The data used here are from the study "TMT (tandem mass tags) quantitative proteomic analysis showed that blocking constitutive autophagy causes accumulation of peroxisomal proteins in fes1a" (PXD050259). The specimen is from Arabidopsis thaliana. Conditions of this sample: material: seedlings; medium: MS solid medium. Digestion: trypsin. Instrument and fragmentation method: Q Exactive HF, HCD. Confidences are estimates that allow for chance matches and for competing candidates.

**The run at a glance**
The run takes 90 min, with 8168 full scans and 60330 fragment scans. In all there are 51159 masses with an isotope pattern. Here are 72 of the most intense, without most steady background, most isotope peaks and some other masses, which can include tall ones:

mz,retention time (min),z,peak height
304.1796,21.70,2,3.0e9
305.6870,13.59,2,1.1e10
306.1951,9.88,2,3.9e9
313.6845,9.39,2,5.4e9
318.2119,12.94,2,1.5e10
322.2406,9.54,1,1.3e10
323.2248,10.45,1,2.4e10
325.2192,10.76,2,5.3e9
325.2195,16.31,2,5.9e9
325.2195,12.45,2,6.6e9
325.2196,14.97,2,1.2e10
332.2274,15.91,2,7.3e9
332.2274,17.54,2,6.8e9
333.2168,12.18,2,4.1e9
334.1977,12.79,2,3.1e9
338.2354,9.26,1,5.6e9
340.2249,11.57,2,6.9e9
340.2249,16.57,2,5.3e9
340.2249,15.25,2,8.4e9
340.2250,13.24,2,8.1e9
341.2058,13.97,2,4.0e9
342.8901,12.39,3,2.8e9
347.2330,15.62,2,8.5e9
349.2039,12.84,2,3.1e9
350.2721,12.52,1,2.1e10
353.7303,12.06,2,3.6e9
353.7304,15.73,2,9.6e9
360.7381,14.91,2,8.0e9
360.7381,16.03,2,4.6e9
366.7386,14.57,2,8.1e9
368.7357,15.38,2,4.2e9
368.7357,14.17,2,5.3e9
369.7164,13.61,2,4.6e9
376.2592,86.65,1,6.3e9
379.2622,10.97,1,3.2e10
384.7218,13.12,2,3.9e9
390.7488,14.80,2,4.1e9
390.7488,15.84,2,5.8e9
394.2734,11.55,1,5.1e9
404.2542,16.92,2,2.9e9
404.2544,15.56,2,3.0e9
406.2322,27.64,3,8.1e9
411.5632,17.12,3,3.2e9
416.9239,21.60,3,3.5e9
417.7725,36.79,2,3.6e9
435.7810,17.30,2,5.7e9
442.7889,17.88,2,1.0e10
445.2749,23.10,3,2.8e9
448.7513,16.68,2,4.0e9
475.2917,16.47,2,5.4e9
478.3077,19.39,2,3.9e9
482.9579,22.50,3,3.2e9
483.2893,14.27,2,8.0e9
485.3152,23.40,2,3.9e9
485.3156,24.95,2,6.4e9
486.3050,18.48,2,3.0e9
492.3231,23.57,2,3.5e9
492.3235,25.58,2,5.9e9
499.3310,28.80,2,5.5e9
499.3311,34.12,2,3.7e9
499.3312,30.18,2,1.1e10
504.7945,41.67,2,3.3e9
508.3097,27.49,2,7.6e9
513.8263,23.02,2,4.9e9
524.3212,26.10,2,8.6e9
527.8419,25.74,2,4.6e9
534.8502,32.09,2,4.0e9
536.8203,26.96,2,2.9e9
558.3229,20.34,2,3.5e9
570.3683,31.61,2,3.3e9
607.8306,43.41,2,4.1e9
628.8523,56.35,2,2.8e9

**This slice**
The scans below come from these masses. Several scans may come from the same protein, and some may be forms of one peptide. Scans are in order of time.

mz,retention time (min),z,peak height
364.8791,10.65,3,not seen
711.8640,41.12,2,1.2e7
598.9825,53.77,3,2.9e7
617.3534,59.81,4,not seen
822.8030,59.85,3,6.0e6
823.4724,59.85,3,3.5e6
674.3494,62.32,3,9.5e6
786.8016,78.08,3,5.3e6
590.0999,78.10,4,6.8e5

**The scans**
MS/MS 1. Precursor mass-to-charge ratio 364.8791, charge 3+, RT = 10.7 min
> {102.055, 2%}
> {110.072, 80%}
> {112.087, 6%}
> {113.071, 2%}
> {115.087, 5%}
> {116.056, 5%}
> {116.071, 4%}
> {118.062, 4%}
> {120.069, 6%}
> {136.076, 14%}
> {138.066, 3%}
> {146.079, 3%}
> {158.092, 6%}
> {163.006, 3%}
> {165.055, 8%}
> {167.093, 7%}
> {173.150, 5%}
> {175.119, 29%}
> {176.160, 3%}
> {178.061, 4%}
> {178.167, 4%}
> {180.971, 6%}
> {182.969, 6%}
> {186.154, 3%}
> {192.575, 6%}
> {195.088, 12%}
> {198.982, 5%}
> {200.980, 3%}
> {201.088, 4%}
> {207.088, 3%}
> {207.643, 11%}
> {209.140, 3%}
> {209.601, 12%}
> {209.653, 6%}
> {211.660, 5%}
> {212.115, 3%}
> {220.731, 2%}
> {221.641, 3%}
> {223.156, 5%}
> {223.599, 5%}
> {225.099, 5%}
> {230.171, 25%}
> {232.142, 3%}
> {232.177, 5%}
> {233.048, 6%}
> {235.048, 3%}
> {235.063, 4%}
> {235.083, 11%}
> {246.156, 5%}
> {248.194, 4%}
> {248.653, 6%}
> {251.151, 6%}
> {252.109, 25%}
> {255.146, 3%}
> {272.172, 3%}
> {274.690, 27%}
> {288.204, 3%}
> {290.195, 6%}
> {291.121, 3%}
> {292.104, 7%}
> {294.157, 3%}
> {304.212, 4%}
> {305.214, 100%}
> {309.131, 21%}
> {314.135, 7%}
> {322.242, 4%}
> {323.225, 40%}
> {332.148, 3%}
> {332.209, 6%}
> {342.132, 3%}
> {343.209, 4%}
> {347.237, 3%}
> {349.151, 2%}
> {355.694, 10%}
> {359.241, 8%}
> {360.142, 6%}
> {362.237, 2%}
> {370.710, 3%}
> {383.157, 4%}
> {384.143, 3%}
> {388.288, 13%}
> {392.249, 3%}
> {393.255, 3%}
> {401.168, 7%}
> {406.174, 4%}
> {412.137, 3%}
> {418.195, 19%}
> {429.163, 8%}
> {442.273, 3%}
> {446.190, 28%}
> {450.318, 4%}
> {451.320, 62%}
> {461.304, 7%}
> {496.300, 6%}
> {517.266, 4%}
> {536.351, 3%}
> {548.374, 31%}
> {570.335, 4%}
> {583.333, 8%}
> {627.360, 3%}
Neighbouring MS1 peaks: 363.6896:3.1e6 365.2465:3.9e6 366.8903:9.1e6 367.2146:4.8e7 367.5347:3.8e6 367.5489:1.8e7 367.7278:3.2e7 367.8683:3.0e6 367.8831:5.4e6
Putative peptide: NHGHVPK[TMTpro] - 0.95
From: Nitrate reductase [NADH] 2 (NIA2, P11035)
Assigned peaks:
immonium H: 110.072
b4(2+): 223.599
b2-NH3: 235.083
b2: 252.109
y2(2+): 274.690
b3-H2O: 291.121
b3-NH3: 292.104
int(GHV): 294.157
tag ion: 305.214
b3: 309.131
int(HGH): 332.148
a4: 418.195
b4-NH3: 429.163
b4: 446.190
y1: 451.320
y2: 548.374

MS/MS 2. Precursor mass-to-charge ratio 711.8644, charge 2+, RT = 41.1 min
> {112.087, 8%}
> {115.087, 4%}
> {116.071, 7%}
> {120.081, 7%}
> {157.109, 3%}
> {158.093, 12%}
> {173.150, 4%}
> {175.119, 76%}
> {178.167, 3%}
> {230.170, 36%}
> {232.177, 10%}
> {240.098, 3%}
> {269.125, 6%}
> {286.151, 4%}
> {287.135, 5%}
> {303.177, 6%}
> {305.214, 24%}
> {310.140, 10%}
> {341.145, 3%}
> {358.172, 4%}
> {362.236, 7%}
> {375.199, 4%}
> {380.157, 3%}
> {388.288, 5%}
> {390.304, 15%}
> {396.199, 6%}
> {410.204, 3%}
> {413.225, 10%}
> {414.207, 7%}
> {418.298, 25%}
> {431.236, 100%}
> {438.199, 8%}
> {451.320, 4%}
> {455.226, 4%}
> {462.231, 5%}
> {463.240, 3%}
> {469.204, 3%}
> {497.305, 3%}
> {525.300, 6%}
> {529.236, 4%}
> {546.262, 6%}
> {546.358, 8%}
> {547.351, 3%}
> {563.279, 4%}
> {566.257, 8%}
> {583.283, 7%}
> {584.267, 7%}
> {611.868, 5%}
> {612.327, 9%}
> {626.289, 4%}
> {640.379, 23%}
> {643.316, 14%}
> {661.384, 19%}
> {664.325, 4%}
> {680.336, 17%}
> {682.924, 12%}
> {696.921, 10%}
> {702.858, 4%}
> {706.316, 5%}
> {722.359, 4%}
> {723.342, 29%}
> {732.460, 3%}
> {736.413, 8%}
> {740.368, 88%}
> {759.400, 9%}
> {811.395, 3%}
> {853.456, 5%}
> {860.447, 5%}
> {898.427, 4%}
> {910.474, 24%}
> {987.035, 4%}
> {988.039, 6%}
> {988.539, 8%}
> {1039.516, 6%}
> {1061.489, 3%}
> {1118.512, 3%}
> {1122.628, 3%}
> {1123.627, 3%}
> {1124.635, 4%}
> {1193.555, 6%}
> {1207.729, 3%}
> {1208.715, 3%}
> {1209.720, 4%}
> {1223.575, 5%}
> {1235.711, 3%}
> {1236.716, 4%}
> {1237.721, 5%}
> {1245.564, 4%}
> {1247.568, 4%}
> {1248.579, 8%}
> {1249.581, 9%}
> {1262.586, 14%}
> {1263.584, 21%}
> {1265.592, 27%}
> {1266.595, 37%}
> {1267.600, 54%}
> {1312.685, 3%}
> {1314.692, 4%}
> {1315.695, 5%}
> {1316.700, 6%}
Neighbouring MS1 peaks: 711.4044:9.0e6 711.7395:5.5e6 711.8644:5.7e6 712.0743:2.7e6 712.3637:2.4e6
Putative peptide: [TMTpro]-GYSFTTSAER - 0.99
From: Actin-11 (ACT11, P53496)
Assigned peaks:
immonium R-NH3: 112.087
immonium F: 120.081
y1-H2O: 157.109
y1-NH3: 158.093
y1: 175.119
y2-H2O: 286.151
y2-NH3: 287.135
tag ion: 305.214
y3-NH3: 358.172
b1: 362.236
y3: 375.199
y4: 462.231
a2: 497.305
b2: 525.300
y5: 563.279
b3: 612.327
y6: 664.325
parent-H2O(2+): 702.858
b4: 759.400
y7: 811.395
b5: 860.447
y8: 898.427
y9: 1061.489

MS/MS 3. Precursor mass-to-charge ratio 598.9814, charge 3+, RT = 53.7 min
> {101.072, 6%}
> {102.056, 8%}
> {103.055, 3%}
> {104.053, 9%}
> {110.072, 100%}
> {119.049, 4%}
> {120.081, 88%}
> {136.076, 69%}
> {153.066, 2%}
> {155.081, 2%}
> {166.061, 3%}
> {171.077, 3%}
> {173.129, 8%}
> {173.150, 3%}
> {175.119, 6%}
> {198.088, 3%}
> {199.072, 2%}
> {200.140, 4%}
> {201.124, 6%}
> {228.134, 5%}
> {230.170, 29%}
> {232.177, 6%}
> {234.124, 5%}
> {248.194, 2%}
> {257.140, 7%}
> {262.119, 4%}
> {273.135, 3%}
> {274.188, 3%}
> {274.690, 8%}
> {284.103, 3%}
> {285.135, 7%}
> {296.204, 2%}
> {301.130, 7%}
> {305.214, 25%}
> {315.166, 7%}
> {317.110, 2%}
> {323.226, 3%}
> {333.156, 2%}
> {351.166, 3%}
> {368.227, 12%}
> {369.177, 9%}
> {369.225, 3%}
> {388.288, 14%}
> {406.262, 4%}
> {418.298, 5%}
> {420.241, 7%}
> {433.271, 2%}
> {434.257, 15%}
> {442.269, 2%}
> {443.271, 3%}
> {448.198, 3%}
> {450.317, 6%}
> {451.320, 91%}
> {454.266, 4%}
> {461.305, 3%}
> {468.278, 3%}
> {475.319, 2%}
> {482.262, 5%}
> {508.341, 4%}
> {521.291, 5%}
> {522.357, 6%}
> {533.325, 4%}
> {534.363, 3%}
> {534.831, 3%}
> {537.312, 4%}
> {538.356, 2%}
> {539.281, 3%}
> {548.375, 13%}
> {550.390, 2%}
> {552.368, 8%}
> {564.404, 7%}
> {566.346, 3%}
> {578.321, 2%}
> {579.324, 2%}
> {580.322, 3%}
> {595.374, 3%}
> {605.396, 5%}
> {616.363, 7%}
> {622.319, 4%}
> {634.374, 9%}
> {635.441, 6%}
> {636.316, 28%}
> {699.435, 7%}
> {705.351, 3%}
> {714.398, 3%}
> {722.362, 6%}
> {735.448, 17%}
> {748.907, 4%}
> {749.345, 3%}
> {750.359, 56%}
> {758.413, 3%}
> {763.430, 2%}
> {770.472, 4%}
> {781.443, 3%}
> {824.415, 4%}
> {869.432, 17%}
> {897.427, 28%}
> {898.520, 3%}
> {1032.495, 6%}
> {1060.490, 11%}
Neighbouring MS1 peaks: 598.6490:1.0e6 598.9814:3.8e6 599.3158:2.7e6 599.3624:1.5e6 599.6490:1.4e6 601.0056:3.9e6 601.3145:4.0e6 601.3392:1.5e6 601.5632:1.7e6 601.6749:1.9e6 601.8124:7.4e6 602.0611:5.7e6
Putative peptide: [TMTpro]-ESDNFYHFK[TMTpro] - 0.99
From: Nitrate reductase [NADH] 2 (NIA2, P11035)
Assigned peaks:
immonium E: 102.056
immonium H: 110.072
immonium F: 120.081
immonium Y: 136.076
int(NF-CO): 234.124
int(HF-CO): 257.140
int(NF): 262.119
int(YH-CO): 273.135
int(HF): 285.135
int(YH): 301.130
tag ion: 305.214
int(SDN): 317.110
y3(2+): 368.227
a1: 406.262
b1: 434.257
int(FYH): 448.198
y1: 451.320
b2: 521.291
b3: 636.316
a4: 722.362
y3: 735.448
b4: 750.359
a5: 869.432
b5: 897.427
a6: 1032.495
b6: 1060.490

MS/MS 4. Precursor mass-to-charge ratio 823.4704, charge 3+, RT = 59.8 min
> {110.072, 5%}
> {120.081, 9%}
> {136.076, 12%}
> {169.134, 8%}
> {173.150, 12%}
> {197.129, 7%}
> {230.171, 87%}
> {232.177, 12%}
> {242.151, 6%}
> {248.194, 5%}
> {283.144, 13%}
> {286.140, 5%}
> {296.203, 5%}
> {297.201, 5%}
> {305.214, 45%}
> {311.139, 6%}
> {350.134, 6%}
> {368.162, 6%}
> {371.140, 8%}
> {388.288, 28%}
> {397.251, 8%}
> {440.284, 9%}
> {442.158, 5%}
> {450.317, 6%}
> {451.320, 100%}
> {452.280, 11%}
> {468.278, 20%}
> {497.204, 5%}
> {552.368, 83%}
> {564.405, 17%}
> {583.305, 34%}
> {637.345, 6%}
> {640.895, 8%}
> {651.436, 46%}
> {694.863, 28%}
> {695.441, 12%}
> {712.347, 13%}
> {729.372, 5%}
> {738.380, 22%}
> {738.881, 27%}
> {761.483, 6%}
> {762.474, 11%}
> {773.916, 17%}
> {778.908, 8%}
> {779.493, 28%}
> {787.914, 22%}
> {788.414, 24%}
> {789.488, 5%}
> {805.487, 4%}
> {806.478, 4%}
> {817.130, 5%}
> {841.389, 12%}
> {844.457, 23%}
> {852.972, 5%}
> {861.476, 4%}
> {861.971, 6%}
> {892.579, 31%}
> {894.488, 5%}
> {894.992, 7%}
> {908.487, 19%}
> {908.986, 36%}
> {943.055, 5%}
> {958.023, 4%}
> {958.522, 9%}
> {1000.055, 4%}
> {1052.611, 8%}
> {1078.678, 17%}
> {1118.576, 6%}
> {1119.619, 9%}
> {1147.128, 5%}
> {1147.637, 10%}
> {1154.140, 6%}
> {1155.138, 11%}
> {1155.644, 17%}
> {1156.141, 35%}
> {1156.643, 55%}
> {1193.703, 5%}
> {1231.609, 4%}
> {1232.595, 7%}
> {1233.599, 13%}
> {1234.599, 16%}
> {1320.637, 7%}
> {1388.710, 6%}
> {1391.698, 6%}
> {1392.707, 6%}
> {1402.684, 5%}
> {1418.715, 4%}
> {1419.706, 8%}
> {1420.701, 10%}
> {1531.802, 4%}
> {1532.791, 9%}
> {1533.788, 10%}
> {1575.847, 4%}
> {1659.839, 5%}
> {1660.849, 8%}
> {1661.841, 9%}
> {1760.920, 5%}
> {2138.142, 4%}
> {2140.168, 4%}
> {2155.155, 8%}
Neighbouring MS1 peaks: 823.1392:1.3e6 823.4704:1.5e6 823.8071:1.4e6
Putative peptide: [TMTpro]-YDEEK[TMTpro]DSVLQVTK[TMTpro] as its M+2 isotope - 0.99
From: Early nodulin-like protein 13 (ENODL13, Q8LC95)
Assigned peaks:
immonium Y: 136.076
int(LQ): 242.151
tag ion: 305.214
a1: 440.284
y1: 451.320
b1: 468.278
y2: 552.368
b2: 583.305
b5(2+): 637.345
y3: 651.436
b6(2+): 694.863
b3: 712.347
b7-H2O(2+): 729.372
b7(2+): 738.380
b7(2+) 13C: 738.881
y4-H2O: 761.483
y4-NH3: 762.474
b8-H2O(2+): 778.908
y4: 779.493
b8(2+): 787.914
b8(2+) 13C: 788.414
parent-NH3(3+): 817.130
b4: 841.389
b9(2+): 844.457
y5: 892.579
b10(2+): 908.487
b10(2+) 13C: 908.986
b11(2+): 958.023
b11(2+) 13C: 958.522
y12(2+): 1000.055
y7: 1078.678
y8: 1193.703
b6: 1388.710

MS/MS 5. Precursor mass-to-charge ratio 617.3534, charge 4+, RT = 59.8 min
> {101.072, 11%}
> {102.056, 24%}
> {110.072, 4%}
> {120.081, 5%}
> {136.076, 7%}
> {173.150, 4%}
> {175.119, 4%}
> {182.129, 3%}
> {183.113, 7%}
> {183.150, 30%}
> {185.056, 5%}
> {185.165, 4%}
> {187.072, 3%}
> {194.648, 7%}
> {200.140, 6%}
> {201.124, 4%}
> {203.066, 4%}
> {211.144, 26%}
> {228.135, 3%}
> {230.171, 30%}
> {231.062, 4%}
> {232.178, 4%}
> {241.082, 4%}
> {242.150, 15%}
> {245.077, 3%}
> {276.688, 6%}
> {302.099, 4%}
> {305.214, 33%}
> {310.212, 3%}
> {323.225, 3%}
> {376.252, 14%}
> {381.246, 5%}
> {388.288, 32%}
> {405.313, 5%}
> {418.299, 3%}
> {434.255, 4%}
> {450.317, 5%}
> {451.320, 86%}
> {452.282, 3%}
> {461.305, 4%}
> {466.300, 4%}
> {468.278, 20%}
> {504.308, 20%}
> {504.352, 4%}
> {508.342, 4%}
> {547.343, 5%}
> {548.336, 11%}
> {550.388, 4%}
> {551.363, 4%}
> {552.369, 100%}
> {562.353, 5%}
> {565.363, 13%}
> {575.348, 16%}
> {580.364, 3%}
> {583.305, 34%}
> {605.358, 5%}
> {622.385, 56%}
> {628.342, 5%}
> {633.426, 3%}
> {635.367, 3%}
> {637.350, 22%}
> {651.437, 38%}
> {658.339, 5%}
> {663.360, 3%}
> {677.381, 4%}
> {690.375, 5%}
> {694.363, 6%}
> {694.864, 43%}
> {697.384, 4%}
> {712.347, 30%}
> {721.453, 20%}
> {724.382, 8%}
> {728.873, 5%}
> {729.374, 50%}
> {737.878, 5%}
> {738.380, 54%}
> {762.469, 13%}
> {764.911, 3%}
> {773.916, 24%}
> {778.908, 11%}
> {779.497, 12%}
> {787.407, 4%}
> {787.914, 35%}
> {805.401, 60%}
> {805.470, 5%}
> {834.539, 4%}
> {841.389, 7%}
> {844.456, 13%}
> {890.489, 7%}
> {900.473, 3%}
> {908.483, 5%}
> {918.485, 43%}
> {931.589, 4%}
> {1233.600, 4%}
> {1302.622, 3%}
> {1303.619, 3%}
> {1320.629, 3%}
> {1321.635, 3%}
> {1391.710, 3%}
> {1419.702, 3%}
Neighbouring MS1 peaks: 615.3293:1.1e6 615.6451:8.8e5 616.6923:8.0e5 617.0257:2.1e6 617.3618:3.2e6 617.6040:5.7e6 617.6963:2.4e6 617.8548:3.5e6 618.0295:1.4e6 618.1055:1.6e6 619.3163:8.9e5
Putative peptide: [TMTpro]-YDEEK[TMTpro]DSVLQVTK[TMTpro] - 0.99
From: Early nodulin-like protein 13 (ENODL13, Q8LC95)
Assigned peaks:
immonium Q: 101.072
immonium E: 102.056
immonium Y: 136.076
int(VT-H2O): 183.113
int(DS-H2O): 185.056
int(QV-CO): 200.140
int(VT): 201.124
int(DS): 203.066
int(QV): 228.135
int(LQ): 242.150
int(DE): 245.077
y2(2+): 276.688
tag ion: 305.214
y4-H2O(2+): 381.246
y1: 451.320
b1: 468.278
int(K[TMTpro]D): 548.336
y2: 552.369
int(EK[TMTpro]): 562.353
b2: 583.305
b5-H2O(2+): 628.342
y3-H2O: 633.426
int(K[TMTpro]DS): 635.367
b5(2+): 637.350
y3: 651.437
int(EK[TMTpro]D): 677.381
b6(2+): 694.864
b3: 712.347
b7-H2O(2+): 729.374
b7(2+): 738.380
y4-NH3: 762.469
b8-H2O(2+): 778.908
y4: 779.497
b8(2+): 787.914
b4: 841.389
b9(2+): 844.456
b10(2+): 908.483
Probably mixed in: [TMTpro]-AQADDLPLVGNK[TMTpro], 3+, precursor 617.03. Ions: b2 504.308, y2 565.363, b3 575.348, y3 622.385, b4 690.375, y4 721.453, b5 805.401, y5 834.539, b6 918.485, y6 931.589

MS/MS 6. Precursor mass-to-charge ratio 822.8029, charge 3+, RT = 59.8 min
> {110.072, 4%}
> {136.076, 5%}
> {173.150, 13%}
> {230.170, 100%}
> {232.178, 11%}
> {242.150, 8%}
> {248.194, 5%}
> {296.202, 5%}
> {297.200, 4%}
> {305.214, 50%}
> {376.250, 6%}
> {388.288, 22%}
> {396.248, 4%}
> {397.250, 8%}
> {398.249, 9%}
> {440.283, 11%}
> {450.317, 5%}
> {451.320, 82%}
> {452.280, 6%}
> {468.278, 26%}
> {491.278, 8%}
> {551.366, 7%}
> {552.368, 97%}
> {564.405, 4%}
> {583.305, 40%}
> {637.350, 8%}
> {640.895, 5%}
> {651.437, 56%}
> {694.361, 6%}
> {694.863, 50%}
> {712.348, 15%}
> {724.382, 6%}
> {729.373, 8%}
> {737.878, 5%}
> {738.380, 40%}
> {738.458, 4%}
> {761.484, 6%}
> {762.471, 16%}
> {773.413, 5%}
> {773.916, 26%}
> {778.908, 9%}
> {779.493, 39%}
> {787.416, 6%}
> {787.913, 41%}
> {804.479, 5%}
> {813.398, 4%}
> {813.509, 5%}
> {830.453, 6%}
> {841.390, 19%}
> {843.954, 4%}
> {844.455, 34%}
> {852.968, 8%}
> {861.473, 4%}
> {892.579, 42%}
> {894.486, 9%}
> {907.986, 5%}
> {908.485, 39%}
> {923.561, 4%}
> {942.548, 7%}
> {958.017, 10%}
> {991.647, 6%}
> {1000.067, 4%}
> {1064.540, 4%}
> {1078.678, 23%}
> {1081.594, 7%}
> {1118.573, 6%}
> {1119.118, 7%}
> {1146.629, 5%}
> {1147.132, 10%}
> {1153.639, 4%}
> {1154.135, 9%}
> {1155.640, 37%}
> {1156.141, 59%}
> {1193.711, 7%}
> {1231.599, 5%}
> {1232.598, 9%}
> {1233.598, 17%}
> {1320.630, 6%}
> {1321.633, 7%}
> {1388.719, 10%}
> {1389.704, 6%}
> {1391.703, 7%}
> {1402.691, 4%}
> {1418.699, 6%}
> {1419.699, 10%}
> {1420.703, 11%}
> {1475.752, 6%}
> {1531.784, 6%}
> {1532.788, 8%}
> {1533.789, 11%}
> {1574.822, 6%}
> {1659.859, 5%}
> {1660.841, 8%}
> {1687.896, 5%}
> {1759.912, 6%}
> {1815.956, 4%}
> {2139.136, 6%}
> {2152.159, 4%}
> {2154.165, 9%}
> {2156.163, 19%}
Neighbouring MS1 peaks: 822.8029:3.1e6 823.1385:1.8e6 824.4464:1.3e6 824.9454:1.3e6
The same neutral mass as scan 5, in a different charge state and at about the same time. Recurring here: that scan's b7(2+), b8(2+), b9(2+), b10(2+), y1, y2, y3 and y4.
Putative peptide: [TMTpro]-YDEEK[TMTpro]DSVLQVTK[TMTpro] - 0.99
From: Early nodulin-like protein 13 (ENODL13, Q8LC95)
Assigned peaks:
immonium Y: 136.076
int(LQ): 242.150
tag ion: 305.214
a1: 440.283
y1: 451.320
b1: 468.278
y2: 552.368
b2: 583.305
b5(2+): 637.350
y3: 651.437
b6(2+): 694.863
b3: 712.348
b7-H2O(2+): 729.373
b7(2+): 738.380
y4-H2O: 761.484
y4-NH3: 762.471
b8-H2O(2+): 778.908
y4: 779.493
b8(2+): 787.913
a4: 813.398
y9(2+): 813.509
b4: 841.390
b9(2+): 844.455
y5: 892.579
b10(2+): 908.485
y11(2+): 942.548
b11(2+): 958.017
y6: 991.647
y12(2+): 1000.067
y7: 1078.678
y8: 1193.711
b6: 1388.719
b7: 1475.752
b8: 1574.822
b9: 1687.896
b10: 1815.956

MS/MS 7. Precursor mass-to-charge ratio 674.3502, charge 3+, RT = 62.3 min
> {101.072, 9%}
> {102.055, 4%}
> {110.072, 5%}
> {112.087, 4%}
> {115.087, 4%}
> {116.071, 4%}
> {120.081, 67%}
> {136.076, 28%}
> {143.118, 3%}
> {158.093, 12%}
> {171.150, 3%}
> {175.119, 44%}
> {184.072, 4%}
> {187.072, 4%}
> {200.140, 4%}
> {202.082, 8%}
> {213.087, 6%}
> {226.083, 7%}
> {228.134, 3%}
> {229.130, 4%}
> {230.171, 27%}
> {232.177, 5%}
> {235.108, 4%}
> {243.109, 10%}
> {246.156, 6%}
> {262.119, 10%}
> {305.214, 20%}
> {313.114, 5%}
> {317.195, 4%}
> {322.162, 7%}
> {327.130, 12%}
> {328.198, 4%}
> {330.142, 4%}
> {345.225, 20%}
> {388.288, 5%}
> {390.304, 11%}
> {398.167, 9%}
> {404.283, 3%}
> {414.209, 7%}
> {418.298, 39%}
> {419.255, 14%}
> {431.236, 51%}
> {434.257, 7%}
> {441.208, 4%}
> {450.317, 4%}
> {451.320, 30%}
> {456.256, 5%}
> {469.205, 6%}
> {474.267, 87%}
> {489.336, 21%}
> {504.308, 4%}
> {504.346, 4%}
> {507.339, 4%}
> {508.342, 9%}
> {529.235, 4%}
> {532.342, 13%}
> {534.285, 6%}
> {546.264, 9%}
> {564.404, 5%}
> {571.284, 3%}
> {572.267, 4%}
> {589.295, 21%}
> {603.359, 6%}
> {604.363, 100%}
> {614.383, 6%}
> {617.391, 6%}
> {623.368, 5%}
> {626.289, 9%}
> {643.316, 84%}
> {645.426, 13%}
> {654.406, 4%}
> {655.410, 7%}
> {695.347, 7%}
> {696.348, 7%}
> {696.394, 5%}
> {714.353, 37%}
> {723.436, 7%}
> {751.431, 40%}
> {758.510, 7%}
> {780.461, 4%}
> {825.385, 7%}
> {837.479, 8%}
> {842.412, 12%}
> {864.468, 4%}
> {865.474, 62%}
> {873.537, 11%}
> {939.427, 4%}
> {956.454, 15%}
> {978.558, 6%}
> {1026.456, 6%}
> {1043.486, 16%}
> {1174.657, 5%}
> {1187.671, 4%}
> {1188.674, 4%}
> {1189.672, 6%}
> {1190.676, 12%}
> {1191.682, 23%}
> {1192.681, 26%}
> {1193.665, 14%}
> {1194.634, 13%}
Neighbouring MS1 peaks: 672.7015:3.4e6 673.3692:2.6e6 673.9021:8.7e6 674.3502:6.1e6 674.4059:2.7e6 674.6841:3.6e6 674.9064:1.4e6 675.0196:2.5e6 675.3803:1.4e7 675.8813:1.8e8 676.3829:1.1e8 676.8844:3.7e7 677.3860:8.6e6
Putative peptide: [TMTpro]-IADFNLSNQAPDNAAR - 0.99
From: PTI1-like tyrosine-protein kinase 1 (PTI11, Q8H1G6)
Assigned peaks:
immonium Q: 101.072
immonium R-NH3: 112.087
immonium F: 120.081
y1-NH3: 158.093
y1: 175.119
int(SN-H2O): 184.072
int(AD): 187.072
int(NL-CO): 200.140
int(SN): 202.082
int(PD): 213.087
int(NL): 228.134
y2-NH3: 229.130
int(NQ): 243.109
y2: 246.156
int(FN): 262.119
tag ion: 305.214
y3: 317.195
y6(2+): 322.162
int(PDN): 327.130
int(SNQ): 330.142
a1: 390.304
int(APDN): 398.167
y4-NH3: 414.209
b1: 418.298
y4: 431.236
int(PDNAA): 469.205
b2: 489.336
y5-NH3: 529.235
y5: 546.264
b3: 604.363
y6-NH3: 626.289
y6: 643.316
y7-H2O: 696.348
y7: 714.353
a4: 723.436
b4: 751.431
y8-NH3: 825.385
a5: 837.479
y8: 842.412
b5: 865.474
y9-NH3: 939.427
y9: 956.454
b6: 978.558
y10-NH3: 1026.456
y10: 1043.486

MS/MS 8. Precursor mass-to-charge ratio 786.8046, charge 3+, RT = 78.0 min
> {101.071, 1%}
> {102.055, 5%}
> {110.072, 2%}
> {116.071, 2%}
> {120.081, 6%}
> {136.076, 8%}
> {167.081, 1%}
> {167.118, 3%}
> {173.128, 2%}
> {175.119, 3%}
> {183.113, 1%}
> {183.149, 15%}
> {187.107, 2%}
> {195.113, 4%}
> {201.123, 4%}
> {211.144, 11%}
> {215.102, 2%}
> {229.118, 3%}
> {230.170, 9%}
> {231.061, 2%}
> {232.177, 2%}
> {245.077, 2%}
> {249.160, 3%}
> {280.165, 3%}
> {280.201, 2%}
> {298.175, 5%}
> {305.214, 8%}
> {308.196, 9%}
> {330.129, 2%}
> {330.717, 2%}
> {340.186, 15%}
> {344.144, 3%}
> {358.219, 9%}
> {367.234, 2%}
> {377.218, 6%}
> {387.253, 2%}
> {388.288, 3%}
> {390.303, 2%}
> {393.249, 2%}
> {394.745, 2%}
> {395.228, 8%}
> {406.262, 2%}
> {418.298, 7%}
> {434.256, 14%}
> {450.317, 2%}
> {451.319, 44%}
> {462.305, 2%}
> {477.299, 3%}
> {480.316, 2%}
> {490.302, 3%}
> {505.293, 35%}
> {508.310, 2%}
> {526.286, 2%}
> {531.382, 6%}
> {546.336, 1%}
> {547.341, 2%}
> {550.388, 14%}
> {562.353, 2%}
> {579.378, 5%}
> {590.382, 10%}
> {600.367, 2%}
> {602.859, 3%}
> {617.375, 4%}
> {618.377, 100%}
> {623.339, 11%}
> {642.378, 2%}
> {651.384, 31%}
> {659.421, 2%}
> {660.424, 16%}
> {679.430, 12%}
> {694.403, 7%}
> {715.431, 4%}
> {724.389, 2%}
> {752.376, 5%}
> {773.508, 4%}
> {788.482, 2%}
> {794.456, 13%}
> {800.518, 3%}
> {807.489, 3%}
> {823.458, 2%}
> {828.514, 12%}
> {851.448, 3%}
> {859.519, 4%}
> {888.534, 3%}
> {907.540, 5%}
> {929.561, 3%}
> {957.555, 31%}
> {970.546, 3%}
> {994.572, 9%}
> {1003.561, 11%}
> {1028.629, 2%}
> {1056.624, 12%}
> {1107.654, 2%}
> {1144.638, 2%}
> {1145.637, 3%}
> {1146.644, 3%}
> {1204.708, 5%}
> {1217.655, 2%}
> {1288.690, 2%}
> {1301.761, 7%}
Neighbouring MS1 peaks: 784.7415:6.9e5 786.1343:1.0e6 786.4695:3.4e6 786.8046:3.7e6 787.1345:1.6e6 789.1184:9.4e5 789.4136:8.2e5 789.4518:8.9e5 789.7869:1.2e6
Putative peptide: [TMTpro]-EALPIEVPPLSLDEVK[TMTpro] as its M+1 isotope - 0.99
From: PTI1-like tyrosine-protein kinase 1 (PTI11, Q8H1G6)
Assigned peaks:
immonium E: 102.055
int(PP-CO): 167.118
int(LS-CO): 173.128
int(LS-H2O): 183.113
int(LP-CO): 183.149
int(PP): 195.113
int(LS): 201.123
int(LP): 211.144
int(EV): 229.118
int(DE): 245.077
int(PLS-H2O): 280.165
int(PLS): 298.175
tag ion: 305.214
int(PPL): 308.196
int(PIE): 340.186
int(DEV): 344.144
int(PPLS): 395.228
a1: 406.262
b1: 434.256
y1: 451.319
a2: 477.299
b2: 505.293
int(PPLSL): 508.310
int(PLSLD): 526.286
y2: 550.388
a3: 590.382
b3-H2O: 600.367
y8(2+): 602.859
b3: 618.377
int(PPLSLD): 623.339
y9-H2O(2+): 642.378
y9(2+): 651.384
y3: 679.430
b4: 715.431
y4: 794.456
a5: 800.518
b5: 828.514
y5: 907.540
a6: 929.561
b6: 957.555
y6: 994.572
a7: 1028.629
b7: 1056.624
y7: 1107.654
y8: 1204.708
y9: 1301.761

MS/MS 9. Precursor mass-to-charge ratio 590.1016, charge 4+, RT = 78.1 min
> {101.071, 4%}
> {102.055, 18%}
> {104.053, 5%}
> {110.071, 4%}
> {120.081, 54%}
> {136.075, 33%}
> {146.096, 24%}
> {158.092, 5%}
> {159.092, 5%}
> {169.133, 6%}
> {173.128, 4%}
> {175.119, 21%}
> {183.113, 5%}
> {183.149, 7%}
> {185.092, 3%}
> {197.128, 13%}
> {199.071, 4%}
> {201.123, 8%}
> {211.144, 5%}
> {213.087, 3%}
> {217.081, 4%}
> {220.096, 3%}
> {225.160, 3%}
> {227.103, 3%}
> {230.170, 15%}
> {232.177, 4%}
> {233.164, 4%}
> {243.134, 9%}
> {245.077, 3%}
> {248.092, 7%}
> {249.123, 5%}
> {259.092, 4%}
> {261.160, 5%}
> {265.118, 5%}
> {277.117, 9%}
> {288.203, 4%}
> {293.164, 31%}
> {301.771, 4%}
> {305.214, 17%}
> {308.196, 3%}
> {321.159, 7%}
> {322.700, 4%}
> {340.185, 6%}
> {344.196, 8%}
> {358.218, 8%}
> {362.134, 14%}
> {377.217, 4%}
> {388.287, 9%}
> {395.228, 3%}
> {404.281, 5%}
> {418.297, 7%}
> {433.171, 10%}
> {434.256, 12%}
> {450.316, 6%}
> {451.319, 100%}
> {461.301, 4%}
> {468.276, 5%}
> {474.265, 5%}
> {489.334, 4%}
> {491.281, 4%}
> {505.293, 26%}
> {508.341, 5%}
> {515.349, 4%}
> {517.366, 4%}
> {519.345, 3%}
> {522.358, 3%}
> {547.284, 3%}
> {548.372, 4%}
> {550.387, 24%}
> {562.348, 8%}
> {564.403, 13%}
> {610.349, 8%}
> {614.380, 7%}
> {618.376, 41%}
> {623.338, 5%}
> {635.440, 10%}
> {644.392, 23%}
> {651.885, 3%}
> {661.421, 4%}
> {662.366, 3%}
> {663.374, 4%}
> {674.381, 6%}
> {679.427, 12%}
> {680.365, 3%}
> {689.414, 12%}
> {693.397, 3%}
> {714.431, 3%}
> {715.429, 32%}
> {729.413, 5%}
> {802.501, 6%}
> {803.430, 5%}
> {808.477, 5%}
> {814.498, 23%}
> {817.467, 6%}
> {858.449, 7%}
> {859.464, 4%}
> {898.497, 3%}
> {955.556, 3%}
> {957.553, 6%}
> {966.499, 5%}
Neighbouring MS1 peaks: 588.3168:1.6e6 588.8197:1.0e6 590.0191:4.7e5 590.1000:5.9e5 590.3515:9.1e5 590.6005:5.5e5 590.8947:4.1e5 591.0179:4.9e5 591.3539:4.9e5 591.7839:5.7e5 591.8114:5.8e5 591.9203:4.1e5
Putative peptide: [TMTpro]-EALPIEVPPLSLDEVK[TMTpro] - 0.99
From: PTI1-like tyrosine-protein kinase 1 (PTI11, Q8H1G6)
Assigned peaks:
immonium E: 102.055
tag ion: 305.214
int(PPL): 308.196
int(PIE): 340.185
int(PPLS): 395.228
b1: 434.256
y1: 451.319
b2: 505.293
y2: 550.387
b3: 618.376
int(PPLSLD): 623.338
y3-H2O: 661.421
y3: 679.427
b4: 715.429
b6: 957.553

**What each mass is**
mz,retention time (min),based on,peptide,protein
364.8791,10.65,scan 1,NHGHVPK[TMTpro],NIA2
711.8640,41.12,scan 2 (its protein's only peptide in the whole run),[TMTpro]-GYSFTTSAER,ACT11 (rests on one peptide)
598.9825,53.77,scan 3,[TMTpro]-ESDNFYHFK[TMTpro],NIA2
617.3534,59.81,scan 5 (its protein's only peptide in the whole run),[TMTpro]-YDEEK[TMTpro]DSVLQVTK[TMTpro],ENODL13 (rests on one peptide)
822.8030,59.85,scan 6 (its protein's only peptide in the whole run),[TMTpro]-YDEEK[TMTpro]DSVLQVTK[TMTpro],ENODL13 (rests on one peptide)
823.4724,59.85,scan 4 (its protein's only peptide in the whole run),[TMTpro]-YDEEK[TMTpro]DSVLQVTK[TMTpro] as its M+2 isotope,ENODL13 (rests on one peptide)
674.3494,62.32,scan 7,[TMTpro]-IADFNLSNQAPDNAAR,PTI11
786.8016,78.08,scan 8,[TMTpro]-EALPIEVPPLSLDEVK[TMTpro] as its M+1 isotope,PTI11
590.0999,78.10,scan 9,[TMTpro]-EALPIEVPPLSLDEVK[TMTpro],PTI11

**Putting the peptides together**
- Scans 1 and 3: 2 peptides of Nitrate reductase [NADH] 2 (NIA2, P11035). These scans cover residues 145-151 and 323-331 of its 917 residues.
- Scans 7, 8 and 9: 2 peptides of PTI1-like tyrosine-protein kinase 1 (PTI11, Q8H1G6). These scans cover residues 47-62 and 216-231 of its 361 residues.